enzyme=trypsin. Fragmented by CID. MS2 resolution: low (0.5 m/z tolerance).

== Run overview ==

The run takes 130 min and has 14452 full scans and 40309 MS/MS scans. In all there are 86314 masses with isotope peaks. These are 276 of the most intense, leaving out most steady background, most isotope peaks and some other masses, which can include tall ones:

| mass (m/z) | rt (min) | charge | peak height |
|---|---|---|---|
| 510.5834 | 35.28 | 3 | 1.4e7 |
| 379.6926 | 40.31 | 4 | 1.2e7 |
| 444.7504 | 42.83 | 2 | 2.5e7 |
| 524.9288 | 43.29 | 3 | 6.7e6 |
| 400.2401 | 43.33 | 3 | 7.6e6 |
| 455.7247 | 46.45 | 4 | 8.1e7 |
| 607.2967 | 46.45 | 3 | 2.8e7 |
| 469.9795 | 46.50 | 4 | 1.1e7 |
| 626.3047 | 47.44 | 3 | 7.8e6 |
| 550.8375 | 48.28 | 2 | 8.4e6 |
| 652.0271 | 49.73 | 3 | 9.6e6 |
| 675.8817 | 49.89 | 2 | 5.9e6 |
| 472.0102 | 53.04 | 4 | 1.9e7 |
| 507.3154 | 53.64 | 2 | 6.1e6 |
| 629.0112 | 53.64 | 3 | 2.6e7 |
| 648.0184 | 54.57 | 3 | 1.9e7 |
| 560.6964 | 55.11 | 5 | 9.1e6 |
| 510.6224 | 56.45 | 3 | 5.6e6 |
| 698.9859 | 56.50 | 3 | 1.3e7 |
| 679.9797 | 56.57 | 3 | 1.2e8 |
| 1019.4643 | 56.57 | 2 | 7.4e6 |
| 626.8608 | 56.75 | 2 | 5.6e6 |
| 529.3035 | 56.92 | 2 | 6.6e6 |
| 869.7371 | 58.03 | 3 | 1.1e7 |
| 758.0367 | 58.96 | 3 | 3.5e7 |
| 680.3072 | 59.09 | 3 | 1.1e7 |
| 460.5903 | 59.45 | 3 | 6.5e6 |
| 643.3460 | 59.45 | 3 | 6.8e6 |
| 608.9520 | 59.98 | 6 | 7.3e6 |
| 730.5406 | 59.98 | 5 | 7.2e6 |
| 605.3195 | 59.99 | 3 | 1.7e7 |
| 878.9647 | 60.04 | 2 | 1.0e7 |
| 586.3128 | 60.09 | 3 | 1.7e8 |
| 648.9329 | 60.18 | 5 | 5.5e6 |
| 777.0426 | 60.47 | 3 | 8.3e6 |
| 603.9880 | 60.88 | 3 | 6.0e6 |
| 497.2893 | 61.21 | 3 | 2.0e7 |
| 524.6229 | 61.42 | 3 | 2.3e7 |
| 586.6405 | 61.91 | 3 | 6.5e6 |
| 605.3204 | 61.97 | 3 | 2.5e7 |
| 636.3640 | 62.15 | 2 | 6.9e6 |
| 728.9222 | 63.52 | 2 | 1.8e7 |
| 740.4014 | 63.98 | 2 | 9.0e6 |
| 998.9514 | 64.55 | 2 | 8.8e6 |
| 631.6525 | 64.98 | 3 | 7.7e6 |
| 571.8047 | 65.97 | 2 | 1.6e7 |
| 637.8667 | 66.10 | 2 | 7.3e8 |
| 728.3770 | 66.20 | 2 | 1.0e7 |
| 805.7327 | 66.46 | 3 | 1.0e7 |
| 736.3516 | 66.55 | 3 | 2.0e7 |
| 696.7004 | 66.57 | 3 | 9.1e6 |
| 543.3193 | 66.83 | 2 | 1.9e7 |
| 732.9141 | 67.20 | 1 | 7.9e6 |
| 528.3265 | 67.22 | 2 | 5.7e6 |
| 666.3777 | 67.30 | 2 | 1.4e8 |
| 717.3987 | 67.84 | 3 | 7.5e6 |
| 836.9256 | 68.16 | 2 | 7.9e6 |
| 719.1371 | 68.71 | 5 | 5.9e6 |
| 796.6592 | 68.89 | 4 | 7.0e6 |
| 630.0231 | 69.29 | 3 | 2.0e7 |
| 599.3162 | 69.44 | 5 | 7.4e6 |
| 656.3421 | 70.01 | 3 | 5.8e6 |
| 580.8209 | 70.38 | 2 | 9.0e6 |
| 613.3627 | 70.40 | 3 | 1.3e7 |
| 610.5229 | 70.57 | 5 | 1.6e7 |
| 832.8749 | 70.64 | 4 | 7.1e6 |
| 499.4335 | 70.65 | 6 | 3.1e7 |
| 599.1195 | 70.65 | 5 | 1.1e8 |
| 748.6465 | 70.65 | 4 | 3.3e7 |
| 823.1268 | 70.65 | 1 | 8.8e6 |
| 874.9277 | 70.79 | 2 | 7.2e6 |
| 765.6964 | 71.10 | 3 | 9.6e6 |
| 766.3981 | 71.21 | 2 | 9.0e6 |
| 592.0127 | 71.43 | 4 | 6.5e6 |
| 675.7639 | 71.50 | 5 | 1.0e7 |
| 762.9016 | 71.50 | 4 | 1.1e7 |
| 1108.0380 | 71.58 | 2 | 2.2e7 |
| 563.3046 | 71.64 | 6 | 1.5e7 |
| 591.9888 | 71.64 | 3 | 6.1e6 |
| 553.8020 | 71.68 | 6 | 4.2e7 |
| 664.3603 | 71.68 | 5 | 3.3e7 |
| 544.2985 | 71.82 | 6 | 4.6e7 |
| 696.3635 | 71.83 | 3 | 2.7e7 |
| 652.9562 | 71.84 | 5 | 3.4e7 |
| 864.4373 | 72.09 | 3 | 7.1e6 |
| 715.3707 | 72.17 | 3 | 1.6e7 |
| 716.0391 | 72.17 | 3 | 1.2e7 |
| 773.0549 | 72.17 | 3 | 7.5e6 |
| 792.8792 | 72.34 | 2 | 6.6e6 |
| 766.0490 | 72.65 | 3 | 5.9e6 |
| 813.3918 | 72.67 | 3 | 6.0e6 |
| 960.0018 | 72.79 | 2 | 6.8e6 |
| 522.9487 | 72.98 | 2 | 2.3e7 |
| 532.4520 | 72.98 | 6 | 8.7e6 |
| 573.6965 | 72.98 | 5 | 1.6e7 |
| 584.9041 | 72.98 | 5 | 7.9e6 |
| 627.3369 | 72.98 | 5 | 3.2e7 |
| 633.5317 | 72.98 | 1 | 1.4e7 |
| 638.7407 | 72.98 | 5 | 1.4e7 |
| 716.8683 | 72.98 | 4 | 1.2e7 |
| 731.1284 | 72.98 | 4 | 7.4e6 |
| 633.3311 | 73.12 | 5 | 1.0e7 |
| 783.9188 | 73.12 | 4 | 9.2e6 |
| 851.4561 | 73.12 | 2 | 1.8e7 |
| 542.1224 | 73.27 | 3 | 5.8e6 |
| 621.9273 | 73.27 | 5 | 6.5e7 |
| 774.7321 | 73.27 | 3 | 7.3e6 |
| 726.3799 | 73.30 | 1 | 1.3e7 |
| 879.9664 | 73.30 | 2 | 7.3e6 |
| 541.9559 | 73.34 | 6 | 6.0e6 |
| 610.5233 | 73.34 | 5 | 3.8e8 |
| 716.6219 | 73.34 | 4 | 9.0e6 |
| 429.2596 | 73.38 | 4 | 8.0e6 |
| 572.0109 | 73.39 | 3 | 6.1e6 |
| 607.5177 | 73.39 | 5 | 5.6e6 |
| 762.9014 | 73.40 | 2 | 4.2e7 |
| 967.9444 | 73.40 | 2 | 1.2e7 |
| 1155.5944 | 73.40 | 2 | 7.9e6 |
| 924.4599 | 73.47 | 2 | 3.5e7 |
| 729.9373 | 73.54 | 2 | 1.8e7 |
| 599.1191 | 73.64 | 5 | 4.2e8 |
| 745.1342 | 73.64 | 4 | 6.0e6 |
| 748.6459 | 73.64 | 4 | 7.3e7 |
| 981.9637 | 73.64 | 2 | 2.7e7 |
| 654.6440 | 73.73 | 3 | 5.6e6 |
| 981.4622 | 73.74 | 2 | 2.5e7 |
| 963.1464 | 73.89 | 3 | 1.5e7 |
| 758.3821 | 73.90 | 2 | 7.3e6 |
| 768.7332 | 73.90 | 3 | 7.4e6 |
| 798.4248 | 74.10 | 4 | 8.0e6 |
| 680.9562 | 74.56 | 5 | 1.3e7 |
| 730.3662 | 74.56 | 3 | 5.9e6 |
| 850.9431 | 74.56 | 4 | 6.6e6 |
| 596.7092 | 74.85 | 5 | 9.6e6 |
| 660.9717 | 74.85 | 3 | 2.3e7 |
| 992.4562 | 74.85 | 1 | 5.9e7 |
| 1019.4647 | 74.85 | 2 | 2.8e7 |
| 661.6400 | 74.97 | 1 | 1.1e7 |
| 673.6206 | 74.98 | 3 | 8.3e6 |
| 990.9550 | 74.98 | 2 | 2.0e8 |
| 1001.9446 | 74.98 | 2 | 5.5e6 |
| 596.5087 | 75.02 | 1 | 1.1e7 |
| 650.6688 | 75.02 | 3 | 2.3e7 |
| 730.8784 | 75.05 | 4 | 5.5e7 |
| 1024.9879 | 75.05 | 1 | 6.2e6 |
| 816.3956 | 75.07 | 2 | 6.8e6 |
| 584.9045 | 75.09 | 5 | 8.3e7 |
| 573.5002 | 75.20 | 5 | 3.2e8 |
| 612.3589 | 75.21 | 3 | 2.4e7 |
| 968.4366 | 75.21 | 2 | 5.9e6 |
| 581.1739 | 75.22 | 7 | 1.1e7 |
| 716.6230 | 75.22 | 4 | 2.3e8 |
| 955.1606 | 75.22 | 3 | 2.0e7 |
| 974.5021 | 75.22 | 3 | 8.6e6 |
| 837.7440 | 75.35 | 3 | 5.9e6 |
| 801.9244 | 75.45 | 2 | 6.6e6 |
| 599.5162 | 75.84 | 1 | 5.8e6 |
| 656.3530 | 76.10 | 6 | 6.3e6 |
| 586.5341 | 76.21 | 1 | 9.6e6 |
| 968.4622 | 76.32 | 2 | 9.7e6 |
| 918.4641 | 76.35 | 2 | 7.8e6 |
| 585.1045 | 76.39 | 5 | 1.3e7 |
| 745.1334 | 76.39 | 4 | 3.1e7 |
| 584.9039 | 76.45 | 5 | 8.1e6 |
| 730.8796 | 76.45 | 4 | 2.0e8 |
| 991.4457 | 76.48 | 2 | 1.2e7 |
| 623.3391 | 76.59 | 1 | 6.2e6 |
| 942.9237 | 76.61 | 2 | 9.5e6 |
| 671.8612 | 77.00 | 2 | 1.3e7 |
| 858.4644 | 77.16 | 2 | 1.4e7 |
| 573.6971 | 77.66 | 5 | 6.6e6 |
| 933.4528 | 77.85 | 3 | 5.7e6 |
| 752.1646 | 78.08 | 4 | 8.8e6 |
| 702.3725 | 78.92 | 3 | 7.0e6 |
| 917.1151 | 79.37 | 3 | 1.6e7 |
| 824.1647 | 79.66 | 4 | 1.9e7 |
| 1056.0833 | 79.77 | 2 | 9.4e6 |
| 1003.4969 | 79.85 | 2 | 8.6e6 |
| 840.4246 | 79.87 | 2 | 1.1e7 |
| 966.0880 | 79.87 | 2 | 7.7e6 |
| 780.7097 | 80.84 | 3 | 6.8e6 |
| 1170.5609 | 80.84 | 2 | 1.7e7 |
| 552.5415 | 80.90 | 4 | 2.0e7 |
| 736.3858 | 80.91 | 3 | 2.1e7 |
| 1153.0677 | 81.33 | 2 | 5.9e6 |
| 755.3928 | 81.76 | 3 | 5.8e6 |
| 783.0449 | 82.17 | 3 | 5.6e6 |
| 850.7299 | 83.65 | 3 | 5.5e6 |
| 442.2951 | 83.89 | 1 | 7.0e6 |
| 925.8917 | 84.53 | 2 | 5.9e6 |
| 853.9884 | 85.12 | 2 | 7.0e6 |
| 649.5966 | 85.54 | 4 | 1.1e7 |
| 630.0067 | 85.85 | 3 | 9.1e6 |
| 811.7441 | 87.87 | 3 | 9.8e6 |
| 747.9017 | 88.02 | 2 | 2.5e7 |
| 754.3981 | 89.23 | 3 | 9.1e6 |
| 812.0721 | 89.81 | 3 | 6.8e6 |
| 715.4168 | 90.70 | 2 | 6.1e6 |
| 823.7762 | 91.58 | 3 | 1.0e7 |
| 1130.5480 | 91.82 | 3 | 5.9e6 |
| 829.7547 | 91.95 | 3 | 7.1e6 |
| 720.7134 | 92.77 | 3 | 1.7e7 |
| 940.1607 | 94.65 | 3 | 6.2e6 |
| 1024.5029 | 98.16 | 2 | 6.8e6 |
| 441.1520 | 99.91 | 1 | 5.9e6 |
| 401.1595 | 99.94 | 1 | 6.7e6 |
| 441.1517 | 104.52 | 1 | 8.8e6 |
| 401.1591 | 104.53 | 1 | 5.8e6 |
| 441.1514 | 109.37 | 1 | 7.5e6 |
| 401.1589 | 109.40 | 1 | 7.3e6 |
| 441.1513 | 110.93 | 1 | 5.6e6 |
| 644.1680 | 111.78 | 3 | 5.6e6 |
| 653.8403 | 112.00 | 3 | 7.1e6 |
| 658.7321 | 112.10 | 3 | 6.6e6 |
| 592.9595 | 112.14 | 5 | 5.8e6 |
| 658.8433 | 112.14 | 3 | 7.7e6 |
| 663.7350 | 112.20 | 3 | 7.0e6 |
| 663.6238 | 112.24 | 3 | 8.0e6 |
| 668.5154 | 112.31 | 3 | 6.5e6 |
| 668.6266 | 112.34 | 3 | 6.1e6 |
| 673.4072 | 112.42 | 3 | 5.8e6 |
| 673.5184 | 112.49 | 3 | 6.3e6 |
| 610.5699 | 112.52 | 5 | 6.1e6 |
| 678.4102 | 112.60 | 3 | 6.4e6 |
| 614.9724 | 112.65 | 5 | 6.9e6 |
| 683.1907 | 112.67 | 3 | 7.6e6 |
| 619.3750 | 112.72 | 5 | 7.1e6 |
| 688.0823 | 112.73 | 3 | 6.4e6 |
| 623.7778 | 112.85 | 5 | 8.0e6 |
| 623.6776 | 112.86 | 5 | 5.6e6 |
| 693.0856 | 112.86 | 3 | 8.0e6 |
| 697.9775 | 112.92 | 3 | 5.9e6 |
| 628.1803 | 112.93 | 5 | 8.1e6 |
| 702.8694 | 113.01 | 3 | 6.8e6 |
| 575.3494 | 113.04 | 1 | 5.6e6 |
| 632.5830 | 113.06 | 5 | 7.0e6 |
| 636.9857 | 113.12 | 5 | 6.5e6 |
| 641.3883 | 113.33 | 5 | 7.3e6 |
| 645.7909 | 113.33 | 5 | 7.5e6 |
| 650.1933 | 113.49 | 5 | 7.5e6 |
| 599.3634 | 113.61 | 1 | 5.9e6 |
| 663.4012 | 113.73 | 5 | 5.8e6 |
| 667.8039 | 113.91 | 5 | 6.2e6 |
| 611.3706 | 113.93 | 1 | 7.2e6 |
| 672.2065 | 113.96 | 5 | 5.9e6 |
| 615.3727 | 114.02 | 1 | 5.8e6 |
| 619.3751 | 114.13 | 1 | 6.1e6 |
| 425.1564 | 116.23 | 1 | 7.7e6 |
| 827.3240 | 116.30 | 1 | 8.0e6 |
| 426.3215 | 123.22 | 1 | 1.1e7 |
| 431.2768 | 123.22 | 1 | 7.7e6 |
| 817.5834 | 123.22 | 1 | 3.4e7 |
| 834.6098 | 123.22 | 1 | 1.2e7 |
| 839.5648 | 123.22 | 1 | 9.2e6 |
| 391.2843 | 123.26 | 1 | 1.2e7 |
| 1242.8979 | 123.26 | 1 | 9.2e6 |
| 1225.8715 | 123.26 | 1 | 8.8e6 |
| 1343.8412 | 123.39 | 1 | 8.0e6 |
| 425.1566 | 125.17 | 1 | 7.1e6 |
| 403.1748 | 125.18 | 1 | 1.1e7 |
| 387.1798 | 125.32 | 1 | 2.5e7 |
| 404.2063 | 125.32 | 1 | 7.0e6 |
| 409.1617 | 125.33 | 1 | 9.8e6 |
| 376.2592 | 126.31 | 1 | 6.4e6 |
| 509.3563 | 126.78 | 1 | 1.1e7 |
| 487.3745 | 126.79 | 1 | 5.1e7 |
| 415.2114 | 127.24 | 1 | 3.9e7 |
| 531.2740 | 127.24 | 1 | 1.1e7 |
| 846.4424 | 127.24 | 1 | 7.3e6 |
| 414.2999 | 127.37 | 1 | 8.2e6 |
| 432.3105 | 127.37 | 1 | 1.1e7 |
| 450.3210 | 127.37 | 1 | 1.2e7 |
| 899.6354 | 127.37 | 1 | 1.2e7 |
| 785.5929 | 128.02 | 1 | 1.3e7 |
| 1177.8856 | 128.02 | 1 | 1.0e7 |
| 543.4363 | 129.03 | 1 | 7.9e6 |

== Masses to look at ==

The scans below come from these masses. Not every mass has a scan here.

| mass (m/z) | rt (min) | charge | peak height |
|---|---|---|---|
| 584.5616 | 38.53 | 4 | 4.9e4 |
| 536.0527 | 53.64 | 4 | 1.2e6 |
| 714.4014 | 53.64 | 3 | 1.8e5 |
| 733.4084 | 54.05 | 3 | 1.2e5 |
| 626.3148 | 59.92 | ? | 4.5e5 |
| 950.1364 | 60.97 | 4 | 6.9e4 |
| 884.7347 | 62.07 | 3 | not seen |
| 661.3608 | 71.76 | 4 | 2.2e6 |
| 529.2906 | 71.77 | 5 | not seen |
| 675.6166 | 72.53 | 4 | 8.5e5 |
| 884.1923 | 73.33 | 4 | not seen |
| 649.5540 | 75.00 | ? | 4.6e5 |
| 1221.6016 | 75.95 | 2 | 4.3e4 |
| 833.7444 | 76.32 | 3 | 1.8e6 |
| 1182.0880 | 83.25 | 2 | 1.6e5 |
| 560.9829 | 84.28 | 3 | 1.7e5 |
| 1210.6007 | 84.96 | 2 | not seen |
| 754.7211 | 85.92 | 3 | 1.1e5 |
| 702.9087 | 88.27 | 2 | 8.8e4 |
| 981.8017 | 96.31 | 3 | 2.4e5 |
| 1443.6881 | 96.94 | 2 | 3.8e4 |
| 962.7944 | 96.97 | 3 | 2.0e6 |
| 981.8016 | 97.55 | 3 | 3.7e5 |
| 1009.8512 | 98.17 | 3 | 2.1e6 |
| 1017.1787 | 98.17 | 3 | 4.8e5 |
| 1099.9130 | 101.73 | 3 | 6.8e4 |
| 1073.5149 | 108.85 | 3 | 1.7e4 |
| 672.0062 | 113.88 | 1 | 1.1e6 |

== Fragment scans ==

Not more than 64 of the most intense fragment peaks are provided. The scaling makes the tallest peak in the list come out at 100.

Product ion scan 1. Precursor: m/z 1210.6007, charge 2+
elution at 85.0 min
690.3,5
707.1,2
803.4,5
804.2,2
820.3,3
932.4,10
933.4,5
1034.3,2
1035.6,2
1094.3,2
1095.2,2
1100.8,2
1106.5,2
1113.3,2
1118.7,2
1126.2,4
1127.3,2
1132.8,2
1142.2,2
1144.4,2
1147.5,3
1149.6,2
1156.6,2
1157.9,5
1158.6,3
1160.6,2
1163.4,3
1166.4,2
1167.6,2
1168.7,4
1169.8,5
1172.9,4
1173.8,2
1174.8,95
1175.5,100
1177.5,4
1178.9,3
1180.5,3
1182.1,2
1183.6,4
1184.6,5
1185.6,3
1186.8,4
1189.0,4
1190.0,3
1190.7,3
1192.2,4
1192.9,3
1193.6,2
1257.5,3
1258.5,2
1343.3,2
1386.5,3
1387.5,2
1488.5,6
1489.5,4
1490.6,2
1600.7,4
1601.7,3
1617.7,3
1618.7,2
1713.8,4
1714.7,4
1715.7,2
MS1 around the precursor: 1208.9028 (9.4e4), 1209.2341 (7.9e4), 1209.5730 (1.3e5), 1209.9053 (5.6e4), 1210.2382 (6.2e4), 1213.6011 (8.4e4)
Suggested sequence: (cam)-FRTIDIEPDIETLLSQQSGNS
Estimated confidence: 35%
Other candidates: none close
Annotated peaks:
690.3 → b5
707.1 → y7
803.4 → b6
804.2 → b6 iso1
820.3 → y8
932.4 → b7
933.4 → y9
1034.3 → y10
1144.4 → b9
1163.4 → y11
1257.5 → b10
1386.5 → b11
1387.5 → b11 iso1
1488.5 → y14
1489.5 → y14 iso1
1617.7 → y15
1618.7 → y15 iso1
1713.8 → b14
1714.7 → b14 iso1

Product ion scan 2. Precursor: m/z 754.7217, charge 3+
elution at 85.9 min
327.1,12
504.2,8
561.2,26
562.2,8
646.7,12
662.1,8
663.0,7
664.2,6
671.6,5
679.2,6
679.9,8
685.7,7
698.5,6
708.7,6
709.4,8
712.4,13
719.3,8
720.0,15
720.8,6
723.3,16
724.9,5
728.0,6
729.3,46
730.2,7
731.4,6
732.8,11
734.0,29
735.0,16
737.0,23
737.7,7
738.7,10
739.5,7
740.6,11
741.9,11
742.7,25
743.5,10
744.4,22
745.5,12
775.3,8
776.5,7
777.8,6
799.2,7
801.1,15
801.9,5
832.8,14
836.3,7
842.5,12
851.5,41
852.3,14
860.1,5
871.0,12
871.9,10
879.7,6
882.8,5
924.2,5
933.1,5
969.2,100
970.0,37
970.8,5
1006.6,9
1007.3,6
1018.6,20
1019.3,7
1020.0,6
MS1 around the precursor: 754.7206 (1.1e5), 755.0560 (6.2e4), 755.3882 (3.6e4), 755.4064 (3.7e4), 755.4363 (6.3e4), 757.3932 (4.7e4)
Suggested sequence: AGLSLQQAQEGWFALTGSELR
Estimated confidence: 90%
Other candidates: none close
Annotated peaks:
504.2 → y4
561.2 → y5
562.2 → y5 iso1
662.1 → y6
698.5 → b7
744.4 → b14^2
775.3 → y7
801.1 → b15^2
842.5 → b16-H2O^2
851.5 → b16^2
871.0 → b17-H2O^2

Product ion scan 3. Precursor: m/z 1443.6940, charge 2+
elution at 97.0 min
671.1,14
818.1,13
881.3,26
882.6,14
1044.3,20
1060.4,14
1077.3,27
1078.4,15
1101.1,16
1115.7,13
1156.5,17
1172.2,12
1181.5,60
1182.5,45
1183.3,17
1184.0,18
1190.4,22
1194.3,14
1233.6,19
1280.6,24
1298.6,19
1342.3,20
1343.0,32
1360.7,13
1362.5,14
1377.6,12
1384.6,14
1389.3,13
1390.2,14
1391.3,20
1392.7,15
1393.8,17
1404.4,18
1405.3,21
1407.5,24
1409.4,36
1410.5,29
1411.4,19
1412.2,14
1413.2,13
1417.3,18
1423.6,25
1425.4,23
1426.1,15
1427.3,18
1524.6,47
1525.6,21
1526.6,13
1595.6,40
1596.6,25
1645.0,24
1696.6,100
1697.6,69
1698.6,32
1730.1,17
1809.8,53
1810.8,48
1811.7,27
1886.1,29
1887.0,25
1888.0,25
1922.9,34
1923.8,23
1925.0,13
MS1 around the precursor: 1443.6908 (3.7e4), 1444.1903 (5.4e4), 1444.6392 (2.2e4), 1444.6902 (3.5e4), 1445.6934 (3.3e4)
Suggested sequence: SDEENLFEIITADEVHYYLQAATSK
Estimated confidence: 99%
Other candidates: none close
Annotated peaks:
671.1 → b6-NH3
881.3 → y8
1044.3 → y9
1060.4 → b9-NH3
1077.3 → b9
1078.4 → b9 iso1
1156.5 → y20^2
1181.5 → y10
1182.5 → y10 iso1
1190.4 → b10
1280.6 → y11
1343.0 → y23^2
1362.5 → b12
1409.4 → y12
1410.5 → y12 iso1
1524.6 → y13
1525.6 → y13 iso1
1595.6 → y14
1596.6 → y14 iso1
1696.6 → y15
1697.6 → y15 iso1
1809.8 → y16
1810.8 → y16 iso1
1922.9 → y17
1923.8 → y17 iso1

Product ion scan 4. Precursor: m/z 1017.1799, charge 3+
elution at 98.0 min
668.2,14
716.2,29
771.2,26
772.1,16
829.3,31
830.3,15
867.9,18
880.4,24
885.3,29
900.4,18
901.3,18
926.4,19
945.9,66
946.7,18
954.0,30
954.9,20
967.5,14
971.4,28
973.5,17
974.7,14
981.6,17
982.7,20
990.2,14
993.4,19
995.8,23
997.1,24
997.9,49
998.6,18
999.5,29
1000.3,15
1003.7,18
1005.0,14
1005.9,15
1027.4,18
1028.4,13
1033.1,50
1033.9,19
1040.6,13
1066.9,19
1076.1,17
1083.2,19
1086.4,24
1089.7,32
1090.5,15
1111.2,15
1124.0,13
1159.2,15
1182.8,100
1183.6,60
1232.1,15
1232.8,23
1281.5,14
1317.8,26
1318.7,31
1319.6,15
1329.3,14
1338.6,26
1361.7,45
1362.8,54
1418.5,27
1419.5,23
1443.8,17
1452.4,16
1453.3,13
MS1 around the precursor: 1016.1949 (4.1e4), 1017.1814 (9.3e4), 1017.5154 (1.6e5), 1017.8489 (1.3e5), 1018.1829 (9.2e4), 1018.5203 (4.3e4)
Suggested sequence: LTLSGDVGELASGDLGLDDLDAALNNLEVK with a sodium ion in place of a proton (+21.982 Da); the site is not settled
Estimated confidence: 90%
Other candidates: none close
Annotated peaks:
668.2 → b7-H2O
716.2 → y6
829.3 → y7
830.3 → y7 iso1
900.4 → y8
954.0 → y18^2
971.4 → y9
997.9 → y19^2
1033.1 → y20^2
1086.4 → y10
1089.7 → y21^2
1111.2 → b23^2
1182.8 → y23^2
1232.1 → y24^2
1281.5 → b26^2
1361.7 → y27^2

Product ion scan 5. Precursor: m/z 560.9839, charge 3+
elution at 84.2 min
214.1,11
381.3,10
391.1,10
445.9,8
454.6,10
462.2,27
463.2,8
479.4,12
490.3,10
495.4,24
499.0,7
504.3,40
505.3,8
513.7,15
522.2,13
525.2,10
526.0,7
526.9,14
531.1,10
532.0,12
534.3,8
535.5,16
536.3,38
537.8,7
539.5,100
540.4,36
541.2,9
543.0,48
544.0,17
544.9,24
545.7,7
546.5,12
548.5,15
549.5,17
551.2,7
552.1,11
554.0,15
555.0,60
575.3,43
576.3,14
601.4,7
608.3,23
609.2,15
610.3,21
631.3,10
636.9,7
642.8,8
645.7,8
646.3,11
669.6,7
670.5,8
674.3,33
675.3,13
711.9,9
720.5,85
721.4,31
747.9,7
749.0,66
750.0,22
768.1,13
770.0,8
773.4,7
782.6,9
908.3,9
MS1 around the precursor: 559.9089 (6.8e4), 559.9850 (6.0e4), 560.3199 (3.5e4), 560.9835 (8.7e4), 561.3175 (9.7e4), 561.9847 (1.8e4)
Suggested sequence: ALTGHLEE(cam)VVLAMLK
Estimated confidence: 30%
Other candidates: ALTGHLE(cam)EVVLAMLK - 25%; (cam)-ALTGHLEEVVLAMLK - 15%
Annotated peaks for the leading candidate:
391.1 → y3
445.9 → b8-H2O^2
454.6 → b8^2
462.2 → y4
463.2 → y4 iso1
495.4 → b9-H2O^2
504.3 → b9^2
544.9 → y9^2 or b10-H2O^2
554.0 → b10^2
555.0 → prec-H2O^3
575.3 → y5
576.3 → y5 iso1
610.3 → b11^2
636.9 → b12-H2O^2
645.7 → b12^2
669.6 → y11^2
674.3 → y6
675.3 → y6 iso1
749.0 → y13^2
768.1 → b14^2
773.4 → y7
908.3 → b8

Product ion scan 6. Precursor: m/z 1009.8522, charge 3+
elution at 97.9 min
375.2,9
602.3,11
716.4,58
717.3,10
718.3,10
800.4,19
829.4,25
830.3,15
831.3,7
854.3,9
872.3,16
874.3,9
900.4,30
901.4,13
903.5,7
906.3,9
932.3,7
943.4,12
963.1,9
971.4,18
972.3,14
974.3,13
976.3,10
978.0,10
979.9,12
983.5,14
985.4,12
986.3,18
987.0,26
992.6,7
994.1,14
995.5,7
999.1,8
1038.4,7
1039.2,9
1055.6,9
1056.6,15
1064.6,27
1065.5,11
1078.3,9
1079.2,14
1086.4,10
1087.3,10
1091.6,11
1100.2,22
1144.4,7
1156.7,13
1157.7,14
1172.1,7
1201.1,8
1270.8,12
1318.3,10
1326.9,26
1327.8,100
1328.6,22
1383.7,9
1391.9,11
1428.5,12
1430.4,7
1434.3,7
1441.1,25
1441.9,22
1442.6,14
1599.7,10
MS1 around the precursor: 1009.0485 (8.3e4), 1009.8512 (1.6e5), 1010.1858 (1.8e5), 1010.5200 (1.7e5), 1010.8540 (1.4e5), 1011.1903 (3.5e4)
Compared with scan 4, the neutral mass is about 21.98 Da lighter. The peaks in common include that scan's y6, y7, y8 and y10. Moved by the same mass, divided by the ion's charge: scan 4's b23^2 to 1100.2, b26^2 to 1270.8, y18^2 to 943.4.
Suggested sequence: LTLSGDVGELASGDLGLDDLDAALNNLEVK
Estimated confidence: 90%
Other candidates: none close
Annotated peaks:
375.2 → y3
602.3 → y5
716.4 → y6
717.3 → y6 iso1
829.4 → y7
830.3 → y7 iso1
854.3 → b9-H2O
872.3 → b9
900.4 → y8
901.4 → y8 iso1
943.4 → y18^2
971.4 → b20^2 or y9
985.4 → b10
986.3 → y19^2
1038.4 → b11-H2O
1055.6 → b22-H2O^2
1056.6 → b11
1064.6 → b22^2
1086.4 → y10
1100.2 → b23^2
1156.7 → b24^2
1270.8 → b26^2
1326.9 → b27^2
1391.9 → b28^2
1428.5 → b15
1441.1 → b29^2
1599.7 → y15

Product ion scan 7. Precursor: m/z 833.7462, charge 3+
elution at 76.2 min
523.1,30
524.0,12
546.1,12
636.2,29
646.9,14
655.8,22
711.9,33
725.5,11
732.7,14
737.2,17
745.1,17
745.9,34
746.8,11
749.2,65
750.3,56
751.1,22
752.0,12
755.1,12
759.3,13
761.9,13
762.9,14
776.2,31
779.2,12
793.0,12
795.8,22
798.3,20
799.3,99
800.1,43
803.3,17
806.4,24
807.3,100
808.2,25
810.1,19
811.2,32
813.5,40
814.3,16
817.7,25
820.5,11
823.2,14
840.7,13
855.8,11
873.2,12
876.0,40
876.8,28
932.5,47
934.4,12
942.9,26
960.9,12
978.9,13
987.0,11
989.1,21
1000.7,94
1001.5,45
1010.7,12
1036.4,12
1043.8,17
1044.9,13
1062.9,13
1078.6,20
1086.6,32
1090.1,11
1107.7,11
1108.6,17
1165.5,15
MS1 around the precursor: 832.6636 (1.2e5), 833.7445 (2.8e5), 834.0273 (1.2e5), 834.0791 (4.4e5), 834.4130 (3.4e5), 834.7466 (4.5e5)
Suggested sequence: (cam)-IDQLEC(cam)DHQLIQEALIFDNK
Estimated confidence: 75%
Other candidates: IDQLEC(cam)DH(cam)QLIQEALIFDNK - 5%
Annotated peaks for the leading candidate:
523.1 → y4
524.0 → y4 iso1
636.2 → y5
711.9 → b11^2
749.2 → y6
776.2 → b12^2
798.3 → b6-H2O
820.5 → y7
876.0 → b14^2
932.5 → b15^2
987.0 → y16^2
989.1 → b16^2
1107.7 → y18^2

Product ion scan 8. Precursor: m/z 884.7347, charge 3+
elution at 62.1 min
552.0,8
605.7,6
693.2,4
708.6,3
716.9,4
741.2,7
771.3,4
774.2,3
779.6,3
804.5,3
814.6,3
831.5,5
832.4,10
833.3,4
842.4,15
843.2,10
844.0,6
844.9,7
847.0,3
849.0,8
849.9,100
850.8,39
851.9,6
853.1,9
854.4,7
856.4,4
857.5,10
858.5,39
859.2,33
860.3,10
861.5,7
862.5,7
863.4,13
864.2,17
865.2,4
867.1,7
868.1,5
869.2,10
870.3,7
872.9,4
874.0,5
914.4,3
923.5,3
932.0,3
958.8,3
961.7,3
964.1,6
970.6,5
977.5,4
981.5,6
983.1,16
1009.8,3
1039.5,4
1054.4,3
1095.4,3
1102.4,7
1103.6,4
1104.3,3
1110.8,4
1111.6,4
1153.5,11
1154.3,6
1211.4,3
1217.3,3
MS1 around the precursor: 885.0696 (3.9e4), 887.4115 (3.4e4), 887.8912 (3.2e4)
Suggested sequence: none found

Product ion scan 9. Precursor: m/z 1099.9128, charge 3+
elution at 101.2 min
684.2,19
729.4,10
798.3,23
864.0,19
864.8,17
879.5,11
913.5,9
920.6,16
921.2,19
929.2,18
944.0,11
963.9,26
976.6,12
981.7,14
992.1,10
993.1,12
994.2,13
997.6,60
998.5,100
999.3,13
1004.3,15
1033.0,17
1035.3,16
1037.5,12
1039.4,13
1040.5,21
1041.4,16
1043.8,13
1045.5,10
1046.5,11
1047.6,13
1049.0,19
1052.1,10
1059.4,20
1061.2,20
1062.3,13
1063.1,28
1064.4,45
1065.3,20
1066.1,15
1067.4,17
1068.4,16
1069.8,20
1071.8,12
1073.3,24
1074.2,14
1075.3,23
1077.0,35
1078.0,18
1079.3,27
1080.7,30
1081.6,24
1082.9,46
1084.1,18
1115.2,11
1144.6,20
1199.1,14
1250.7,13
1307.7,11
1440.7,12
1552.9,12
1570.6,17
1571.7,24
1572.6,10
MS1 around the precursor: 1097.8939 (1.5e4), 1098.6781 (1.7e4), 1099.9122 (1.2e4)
Suggested sequence: GQVLSVC(cam)VEEENIIPYITNVLQNPDLALR picked at isotope +1
Estimated confidence: 40%
Other candidates: none close
Annotated peaks:
684.2 → y6
798.3 → y7
864.0 → y15^2
920.6 → y16^2
1440.7 → b13-NH3

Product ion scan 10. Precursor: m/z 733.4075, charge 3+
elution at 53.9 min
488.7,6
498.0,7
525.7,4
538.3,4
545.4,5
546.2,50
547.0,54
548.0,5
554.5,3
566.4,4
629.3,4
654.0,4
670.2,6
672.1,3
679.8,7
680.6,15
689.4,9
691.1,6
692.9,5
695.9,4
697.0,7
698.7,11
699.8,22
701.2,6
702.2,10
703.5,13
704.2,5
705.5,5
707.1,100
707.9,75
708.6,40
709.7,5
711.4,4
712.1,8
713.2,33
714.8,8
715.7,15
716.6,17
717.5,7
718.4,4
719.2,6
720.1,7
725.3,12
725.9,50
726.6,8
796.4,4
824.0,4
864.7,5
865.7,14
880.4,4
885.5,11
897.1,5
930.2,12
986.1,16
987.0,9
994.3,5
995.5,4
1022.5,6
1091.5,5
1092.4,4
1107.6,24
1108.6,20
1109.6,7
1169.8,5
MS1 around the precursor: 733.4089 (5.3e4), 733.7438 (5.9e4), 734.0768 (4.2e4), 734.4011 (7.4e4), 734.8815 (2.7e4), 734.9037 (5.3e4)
Suggested sequence: unidentified

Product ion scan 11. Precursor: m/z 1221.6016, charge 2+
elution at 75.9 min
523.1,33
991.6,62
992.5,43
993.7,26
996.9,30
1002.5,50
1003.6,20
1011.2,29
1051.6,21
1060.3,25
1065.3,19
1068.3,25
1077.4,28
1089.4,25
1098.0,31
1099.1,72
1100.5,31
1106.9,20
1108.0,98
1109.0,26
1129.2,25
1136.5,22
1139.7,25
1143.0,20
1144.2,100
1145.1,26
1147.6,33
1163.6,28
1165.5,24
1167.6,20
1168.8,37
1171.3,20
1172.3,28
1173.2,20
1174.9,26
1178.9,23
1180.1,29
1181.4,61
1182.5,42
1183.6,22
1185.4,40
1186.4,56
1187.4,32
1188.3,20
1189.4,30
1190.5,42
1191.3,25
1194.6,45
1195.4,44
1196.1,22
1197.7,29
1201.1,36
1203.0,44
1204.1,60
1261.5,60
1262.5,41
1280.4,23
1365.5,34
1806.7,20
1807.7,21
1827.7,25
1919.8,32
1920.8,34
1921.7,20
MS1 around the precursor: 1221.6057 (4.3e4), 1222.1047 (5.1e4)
Suggested sequence: IDQLEC(cam)DHQLIQEALIFDNK
Estimated confidence: 90%
Other candidates: none close
Annotated peaks:
523.1 → y4
1011.2 → b8
1060.3 → y9-NH3
1077.4 → y9
1165.5 → y19^2
1190.5 → y10
1365.5 → b11
1806.7 → b15
1807.7 → b15 iso1
1919.8 → b16
1920.8 → b16 iso1

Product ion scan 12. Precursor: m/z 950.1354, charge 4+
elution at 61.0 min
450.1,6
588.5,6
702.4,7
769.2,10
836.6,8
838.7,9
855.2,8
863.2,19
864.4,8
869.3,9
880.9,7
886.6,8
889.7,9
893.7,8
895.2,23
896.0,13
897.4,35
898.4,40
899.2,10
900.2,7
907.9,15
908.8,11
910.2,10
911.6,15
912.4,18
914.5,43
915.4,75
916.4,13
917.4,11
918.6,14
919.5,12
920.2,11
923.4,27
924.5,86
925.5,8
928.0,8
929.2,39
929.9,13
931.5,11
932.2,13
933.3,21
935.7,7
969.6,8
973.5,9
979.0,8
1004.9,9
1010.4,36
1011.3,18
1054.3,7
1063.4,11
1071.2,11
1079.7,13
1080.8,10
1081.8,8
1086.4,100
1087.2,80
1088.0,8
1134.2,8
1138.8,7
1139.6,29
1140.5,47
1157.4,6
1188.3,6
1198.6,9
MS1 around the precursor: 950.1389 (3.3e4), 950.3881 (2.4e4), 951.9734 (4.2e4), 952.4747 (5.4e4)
Suggested sequence: YGC(cam)C(cam)PMPNAIC(cam)C(cam)SDHLHC(cam)C(cam)PQDTVC(cam)DLIQSK picked at isotope +1
Estimated confidence: 50%
Other candidates: none close
Annotated peaks:
588.5 → y5
702.4 → y12^2
769.2 → b6
912.4 → b15^2
1010.4 → y25^3
1063.4 → y9
1086.4 → y27^3
1139.6 → y28^3
1157.4 → y19^2

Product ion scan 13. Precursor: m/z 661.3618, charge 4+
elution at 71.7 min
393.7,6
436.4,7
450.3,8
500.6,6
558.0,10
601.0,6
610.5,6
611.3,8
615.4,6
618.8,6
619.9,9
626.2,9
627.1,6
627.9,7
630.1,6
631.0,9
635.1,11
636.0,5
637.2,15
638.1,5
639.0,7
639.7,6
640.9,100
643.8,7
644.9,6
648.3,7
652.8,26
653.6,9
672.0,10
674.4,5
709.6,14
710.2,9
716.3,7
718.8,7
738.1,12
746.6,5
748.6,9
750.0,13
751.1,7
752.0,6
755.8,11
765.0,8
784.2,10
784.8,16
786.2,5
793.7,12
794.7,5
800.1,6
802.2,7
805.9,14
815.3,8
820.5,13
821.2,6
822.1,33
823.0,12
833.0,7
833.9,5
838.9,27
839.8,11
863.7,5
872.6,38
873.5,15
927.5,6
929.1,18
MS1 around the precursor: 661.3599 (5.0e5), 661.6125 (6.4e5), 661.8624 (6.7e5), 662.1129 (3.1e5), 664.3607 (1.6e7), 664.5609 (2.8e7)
Suggested sequence: KVFNHC(cam)LTGSGVIDWLVSNKLVR
Estimated confidence: 99%
Other candidates: none close
Annotated peaks:
450.3 → b7^2
558.0 → y9^2
619.9 → y17^3
626.2 → b5
672.0 → y11^2
710.2 → b19^3
716.3 → y6
750.0 → y13^2
765.0 → b14^2
793.7 → y14^2
805.9 → y21^3
822.1 → y15^2
838.9 → y22^3
872.6 → y16^2
929.1 → y17^2

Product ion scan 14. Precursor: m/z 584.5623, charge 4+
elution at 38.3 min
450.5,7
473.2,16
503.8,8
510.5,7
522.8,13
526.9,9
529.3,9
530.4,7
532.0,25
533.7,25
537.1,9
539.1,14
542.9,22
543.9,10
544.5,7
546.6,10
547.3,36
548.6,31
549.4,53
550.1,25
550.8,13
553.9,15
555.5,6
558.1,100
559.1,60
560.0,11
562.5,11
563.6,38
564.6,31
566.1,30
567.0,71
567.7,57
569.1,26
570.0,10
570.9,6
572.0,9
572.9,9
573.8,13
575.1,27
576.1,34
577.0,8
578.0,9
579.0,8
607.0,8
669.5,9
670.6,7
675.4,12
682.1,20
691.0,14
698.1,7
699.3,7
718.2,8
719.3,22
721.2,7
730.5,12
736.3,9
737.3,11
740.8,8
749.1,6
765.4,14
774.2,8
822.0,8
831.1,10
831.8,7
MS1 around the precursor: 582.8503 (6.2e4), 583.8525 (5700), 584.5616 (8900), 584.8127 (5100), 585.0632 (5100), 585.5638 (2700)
Suggested sequence: VRGC(cam)PQEKEQSFTIKPVGFK
Estimated confidence: 99%
Other candidates: none close
Annotated peaks:
450.5 → y4
473.2 → b4
542.9 → b9^2
547.3 → y5
562.5 → y10^2
607.0 → b10^2
675.4 → y6
691.0 → y12^2
831.1 → b14^2

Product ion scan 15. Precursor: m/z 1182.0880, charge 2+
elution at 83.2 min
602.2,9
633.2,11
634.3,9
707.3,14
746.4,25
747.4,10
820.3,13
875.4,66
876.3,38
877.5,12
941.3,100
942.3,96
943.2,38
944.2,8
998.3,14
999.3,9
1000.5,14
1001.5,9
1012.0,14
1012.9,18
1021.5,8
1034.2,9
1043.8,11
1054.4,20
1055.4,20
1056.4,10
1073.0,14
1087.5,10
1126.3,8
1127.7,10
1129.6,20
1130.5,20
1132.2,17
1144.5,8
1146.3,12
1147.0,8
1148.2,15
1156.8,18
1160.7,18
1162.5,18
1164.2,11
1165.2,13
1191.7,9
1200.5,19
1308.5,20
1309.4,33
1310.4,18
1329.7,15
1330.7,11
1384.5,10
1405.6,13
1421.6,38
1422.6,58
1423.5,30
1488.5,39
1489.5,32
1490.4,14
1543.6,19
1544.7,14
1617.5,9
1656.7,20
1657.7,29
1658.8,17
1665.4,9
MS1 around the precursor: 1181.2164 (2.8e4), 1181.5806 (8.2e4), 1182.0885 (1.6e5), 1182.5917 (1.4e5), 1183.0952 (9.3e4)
Suggested sequence: FRTIDIEPDIETLLSQQSGNS
Estimated confidence: 99%
Other candidates: none close
Annotated peaks:
602.2 → y6-H2O
633.2 → b5
707.3 → y7
746.4 → b6
747.4 → b6 iso1
820.3 → y8
875.4 → b7
876.3 → b7 iso1
1087.5 → b9
1146.3 → y11-NH3
1200.5 → b10
1329.7 → b11
1330.7 → b11 iso1
1488.5 → y14
1489.5 → y14 iso1
1543.6 → b13
1544.7 → b13 iso1
1617.5 → y15
1656.7 → b14

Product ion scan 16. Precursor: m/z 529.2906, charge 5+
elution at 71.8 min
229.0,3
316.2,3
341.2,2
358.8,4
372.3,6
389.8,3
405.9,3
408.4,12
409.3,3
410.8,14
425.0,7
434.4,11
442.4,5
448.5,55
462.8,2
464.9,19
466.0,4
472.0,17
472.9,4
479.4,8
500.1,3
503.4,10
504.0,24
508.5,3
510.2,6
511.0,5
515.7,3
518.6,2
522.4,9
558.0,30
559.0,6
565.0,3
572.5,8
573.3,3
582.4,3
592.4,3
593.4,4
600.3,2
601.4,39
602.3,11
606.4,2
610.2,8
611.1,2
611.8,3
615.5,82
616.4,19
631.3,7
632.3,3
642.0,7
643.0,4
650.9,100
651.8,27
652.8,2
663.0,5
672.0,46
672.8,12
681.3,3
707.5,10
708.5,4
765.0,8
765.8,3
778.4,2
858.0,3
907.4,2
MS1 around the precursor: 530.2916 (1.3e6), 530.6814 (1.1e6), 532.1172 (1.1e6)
The same neutral mass as scan 13, in a different charge state and at about the same time. Recurring here: scan 13's b14^2, y9^2 and y11^2.
Suggested sequence: KVFNHC(cam)LTGSGVIDWLVSNKLVR
Estimated confidence: 99%
Other candidates: none close
Annotated peaks:
408.4 → y7^2
434.4 → b12^3
448.5 → y11^3
464.9 → y8^2
472.0 → b13^3
558.0 → y9^2
601.4 → b11^2
615.5 → y10^2
650.9 → b12^2
672.0 → y11^2
707.5 → b13^2
765.0 → b14^2
858.0 → b15^2

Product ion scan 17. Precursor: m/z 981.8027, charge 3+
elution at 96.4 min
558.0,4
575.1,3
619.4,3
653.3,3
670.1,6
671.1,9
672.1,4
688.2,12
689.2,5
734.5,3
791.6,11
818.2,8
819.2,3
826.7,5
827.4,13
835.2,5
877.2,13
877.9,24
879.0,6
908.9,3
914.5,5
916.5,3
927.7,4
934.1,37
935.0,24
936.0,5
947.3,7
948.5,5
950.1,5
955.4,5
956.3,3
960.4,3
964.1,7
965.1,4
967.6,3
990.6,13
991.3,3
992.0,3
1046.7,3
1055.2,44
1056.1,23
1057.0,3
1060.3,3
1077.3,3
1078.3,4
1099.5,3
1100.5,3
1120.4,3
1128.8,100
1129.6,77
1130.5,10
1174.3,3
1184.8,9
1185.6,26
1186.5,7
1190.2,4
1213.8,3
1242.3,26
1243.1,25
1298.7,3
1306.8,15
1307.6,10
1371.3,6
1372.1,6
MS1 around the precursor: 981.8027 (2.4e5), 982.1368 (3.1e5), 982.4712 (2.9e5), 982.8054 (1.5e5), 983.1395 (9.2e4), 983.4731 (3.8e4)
Suggested sequence: SDEENLFEIITADEVH(cam)YYLQAATSK
Estimated confidence: 60%
Other candidates: SDEENLFEIITADE(cam)VHYYLQAATSK - 10%; SDEENLFEIITAD(cam)EVHYYLQAATSK - 10%
Annotated peaks for the leading candidate:
575.1 → b5
671.1 → b6-NH3
672.1 → b6-NH3 iso1
688.2 → b6
689.2 → b6 iso1
791.6 → y13^2
818.2 → y14-H2O^2 or b7-NH3
877.2 → y15^2
934.1 → y16^2
990.6 → y17^2
1055.2 → y18^2
1077.3 → b9
1128.8 → y19^2
1242.3 → y21^2
1306.8 → y22^2
1371.3 → y23^2

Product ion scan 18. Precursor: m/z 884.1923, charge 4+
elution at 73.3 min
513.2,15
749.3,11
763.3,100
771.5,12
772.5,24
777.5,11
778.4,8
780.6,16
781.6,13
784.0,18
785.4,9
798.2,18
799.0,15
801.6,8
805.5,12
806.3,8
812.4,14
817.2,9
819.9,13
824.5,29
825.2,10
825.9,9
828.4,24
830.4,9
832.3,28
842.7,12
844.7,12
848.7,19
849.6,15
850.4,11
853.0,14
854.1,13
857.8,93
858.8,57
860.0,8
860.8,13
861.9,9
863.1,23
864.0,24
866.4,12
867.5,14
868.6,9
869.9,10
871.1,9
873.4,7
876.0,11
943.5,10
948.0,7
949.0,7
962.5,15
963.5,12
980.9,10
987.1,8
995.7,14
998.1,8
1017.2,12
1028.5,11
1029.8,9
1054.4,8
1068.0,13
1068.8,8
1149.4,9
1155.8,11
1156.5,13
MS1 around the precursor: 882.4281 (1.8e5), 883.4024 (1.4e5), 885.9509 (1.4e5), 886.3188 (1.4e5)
Suggested sequence: IGFGAFVDKPVSPYMYISPPQAIKNPC(cam)YNMK picked at isotope +1
Estimated confidence: 85%
Other candidates: none close
Annotated peaks:
805.5 → b15^2
812.4 → y6
943.5 → b17^2
948.0 → y24^3
962.5 → y16^2
987.1 → b18^2
1054.4 → y8

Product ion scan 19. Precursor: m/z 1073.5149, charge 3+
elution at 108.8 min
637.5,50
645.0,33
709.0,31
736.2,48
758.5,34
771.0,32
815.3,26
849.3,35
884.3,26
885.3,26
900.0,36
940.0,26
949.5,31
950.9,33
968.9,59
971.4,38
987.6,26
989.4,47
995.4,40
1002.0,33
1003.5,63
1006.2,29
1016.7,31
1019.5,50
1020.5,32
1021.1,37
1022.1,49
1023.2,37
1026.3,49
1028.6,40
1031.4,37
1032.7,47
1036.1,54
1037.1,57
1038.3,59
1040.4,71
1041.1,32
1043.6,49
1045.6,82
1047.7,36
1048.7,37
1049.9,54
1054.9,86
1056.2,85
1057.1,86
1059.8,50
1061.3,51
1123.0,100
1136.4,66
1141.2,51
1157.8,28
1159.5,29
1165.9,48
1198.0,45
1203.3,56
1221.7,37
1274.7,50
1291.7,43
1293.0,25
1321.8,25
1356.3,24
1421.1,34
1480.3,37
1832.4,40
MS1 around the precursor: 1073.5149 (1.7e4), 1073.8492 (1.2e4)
Suggested sequence: SEMESVLAQLDNYGQQELADLFVNYNVK picked at isotope +1
Estimated confidence: 20%
Other candidates: SEMESVLAQLDN(deam)YGQQELADLFVNYNVK - 10%
Annotated peaks for the leading candidate:
736.2 → y6
950.9 → y16^2
1159.5 → b21-H2O^2 or b21-NH3^2
1203.3 → b11
1221.7 → y21^2
1480.3 → b13

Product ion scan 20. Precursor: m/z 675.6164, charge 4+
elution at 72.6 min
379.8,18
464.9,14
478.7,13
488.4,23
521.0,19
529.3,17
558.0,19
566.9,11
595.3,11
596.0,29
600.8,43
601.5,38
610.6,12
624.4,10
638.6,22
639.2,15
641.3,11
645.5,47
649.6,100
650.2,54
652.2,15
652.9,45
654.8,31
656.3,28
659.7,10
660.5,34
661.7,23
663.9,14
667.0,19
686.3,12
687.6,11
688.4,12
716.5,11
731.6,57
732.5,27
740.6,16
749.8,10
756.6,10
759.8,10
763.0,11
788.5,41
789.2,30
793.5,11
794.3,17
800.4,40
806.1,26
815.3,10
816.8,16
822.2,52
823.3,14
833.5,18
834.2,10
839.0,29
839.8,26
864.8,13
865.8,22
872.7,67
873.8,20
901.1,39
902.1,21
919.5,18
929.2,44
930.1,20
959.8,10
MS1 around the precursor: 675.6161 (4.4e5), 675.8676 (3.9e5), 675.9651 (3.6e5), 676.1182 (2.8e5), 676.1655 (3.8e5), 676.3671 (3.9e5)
Suggested sequence: KVFNH(cam)C(cam)LTGSGVIDWLVSNKLVR
Estimated confidence: 40%
Other candidates: (cam)-KVFNHC(cam)LTGSGVIDWLVSNKLVR - 15%; K(cam)VFNHC(cam)LTGSGVIDWLVSNKLVR - 10%
Annotated peaks for the leading candidate:
558.0 → b9^2 or y9^2
601.5 → b10^2
716.5 → y6
793.5 → b14^2 or y14^2
815.3 → y7 or a6
822.2 → y15^2
872.7 → y16^2
929.2 → y17^2

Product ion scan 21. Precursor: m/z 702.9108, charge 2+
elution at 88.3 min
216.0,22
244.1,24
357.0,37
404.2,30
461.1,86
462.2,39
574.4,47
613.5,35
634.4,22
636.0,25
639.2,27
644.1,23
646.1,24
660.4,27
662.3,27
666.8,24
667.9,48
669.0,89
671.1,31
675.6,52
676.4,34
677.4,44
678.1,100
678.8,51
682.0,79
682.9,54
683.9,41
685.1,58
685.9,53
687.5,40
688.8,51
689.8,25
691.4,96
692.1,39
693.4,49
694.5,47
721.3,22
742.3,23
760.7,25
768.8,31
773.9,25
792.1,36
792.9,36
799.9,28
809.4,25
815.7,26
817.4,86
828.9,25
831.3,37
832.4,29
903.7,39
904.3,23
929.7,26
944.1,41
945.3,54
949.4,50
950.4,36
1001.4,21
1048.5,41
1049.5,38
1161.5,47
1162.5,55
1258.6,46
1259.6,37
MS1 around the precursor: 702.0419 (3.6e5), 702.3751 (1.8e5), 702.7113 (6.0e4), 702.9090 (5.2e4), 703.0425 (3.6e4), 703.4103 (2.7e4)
Suggested sequence: (cam)-SVLVDFLIGSGLK
Estimated confidence: 70%
Other candidates: none close
Annotated peaks:
216.0 → a2
244.1 → b2
357.0 → b3
404.2 → y4
461.1 → y5
574.4 → y6
831.3 → b7
949.4 → y9
950.4 → y9 iso1
1001.4 → b9
1048.5 → y10
1161.5 → y11
1258.6 → b12
1259.6 → b12 iso1

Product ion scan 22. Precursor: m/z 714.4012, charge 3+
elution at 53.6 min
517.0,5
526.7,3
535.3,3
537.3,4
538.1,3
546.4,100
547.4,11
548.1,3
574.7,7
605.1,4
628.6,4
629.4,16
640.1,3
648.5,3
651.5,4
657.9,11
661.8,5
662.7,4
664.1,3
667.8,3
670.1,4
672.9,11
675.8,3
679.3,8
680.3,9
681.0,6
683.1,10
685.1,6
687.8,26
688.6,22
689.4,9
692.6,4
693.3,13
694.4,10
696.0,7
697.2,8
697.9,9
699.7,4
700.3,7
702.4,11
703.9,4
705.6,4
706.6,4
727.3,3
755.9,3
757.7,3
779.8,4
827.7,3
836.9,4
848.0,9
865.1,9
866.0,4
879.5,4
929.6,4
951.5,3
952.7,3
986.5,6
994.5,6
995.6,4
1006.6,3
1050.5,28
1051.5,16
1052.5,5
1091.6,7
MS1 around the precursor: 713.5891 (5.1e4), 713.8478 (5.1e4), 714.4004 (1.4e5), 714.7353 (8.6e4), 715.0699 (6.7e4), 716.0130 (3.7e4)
Suggested sequence: VALEGLRPTIPPGISPHVC(cam)K
Estimated confidence: 99%
Other candidates: none close
Annotated peaks:
546.4 → y10^2
657.9 → y18^3
702.4 → y13^2
727.3 → y6
865.1 → y16^2
994.5 → y9
995.6 → y9 iso1
1050.5 → b10
1051.5 → b10 iso1
1091.6 → y10

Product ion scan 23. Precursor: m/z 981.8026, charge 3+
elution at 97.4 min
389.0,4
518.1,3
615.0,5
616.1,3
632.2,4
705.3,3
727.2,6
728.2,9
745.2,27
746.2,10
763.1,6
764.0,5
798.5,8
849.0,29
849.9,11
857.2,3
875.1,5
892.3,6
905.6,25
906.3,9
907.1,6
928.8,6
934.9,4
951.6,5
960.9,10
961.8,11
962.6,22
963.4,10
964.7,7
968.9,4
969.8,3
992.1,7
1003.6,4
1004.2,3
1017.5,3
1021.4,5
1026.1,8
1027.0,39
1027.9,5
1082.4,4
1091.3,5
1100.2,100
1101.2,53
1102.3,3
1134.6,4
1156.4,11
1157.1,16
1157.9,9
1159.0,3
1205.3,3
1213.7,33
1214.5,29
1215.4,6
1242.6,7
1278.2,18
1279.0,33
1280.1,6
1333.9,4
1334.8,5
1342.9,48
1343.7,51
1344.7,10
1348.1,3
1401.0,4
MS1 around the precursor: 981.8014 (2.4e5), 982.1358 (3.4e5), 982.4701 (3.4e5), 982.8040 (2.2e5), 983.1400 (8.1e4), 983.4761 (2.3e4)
Relative to scan 3, this peptide measures about 57.01 Da heavier. Recurring here: scan 3's y20^2 and y23^2. Moved by the same mass: that scan's b9 to 1134.6.
Suggested sequence: (cam)-SDEENLFEIITADEVHYYLQAATSK
Estimated confidence: 70%
Other candidates: none close
Annotated peaks:
389.0 → b3
518.1 → b4
632.2 → b5
705.3 → y12^2
727.2 → b6-H2O
745.2 → b6
746.2 → b6 iso1
763.1 → y13^2
798.5 → y14^2
849.0 → y15^2
892.3 → b7
905.6 → y16^2
961.8 → y17^2
1021.4 → b8
1100.2 → y19^2
1134.6 → b9
1156.4 → y20^2
1213.7 → y21^2
1278.2 → y22^2
1342.9 → y23^2

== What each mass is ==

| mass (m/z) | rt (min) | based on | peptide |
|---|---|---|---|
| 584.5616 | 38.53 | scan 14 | VRGC(cam)PQEKEQSFTIKPVGFK |
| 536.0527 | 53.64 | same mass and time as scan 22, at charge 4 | VALEGLRPTIPPGISPHVC(cam)K |
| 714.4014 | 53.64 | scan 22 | VALEGLRPTIPPGISPHVC(cam)K |
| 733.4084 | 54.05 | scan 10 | unknown |
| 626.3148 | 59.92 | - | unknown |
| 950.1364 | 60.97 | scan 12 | YGC(cam)C(cam)PMPNAIC(cam)C(cam)SDHLHC(cam)C(cam)PQDTVC(cam)DLIQSK picked at isotope +1 (uncertain) |
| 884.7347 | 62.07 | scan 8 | unknown |
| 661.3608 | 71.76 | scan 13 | KVFNHC(cam)LTGSGVIDWLVSNKLVR |
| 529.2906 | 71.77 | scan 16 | KVFNHC(cam)LTGSGVIDWLVSNKLVR |
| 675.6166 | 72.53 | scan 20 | KVFNH(cam)C(cam)LTGSGVIDWLVSNKLVR (only a guess) |
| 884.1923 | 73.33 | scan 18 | IGFGAFVDKPVSPYMYISPPQAIKNPC(cam)YNMK picked at isotope +1 |
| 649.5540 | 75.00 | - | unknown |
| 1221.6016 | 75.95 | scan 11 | IDQLEC(cam)DHQLIQEALIFDNK |
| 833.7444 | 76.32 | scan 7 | (cam)-IDQLEC(cam)DHQLIQEALIFDNK (uncertain) |
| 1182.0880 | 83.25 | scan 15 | FRTIDIEPDIETLLSQQSGNS |
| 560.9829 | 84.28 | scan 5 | ALTGHLEE(cam)VVLAMLK (only a guess) |
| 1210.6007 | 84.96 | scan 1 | (cam)-FRTIDIEPDIETLLSQQSGNS (only a guess) |
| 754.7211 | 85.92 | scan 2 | AGLSLQQAQEGWFALTGSELR |
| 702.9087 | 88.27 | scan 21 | (cam)-SVLVDFLIGSGLK (uncertain) |
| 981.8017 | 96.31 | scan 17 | SDEENLFEIITADEVH(cam)YYLQAATSK (uncertain) |
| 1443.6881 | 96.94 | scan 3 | SDEENLFEIITADEVHYYLQAATSK |
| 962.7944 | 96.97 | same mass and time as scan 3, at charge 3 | SDEENLFEIITADEVHYYLQAATSK |
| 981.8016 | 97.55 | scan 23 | (cam)-SDEENLFEIITADEVHYYLQAATSK (uncertain) |
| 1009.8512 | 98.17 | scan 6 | LTLSGDVGELASGDLGLDDLDAALNNLEVK |
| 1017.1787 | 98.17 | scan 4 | LTLSGDVGELASGDLGLDDLDAALNNLEVK and a sodium ion in place of a proton (+21.982 Da), position not fixed by the fragments |
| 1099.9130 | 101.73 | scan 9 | GQVLSVC(cam)VEEENIIPYITNVLQNPDLALR picked at isotope +1 (only a guess) |
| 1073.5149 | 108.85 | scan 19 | SEMESVLAQLDNYGQQELADLFVNYNVK picked at isotope +1 (only a guess) |
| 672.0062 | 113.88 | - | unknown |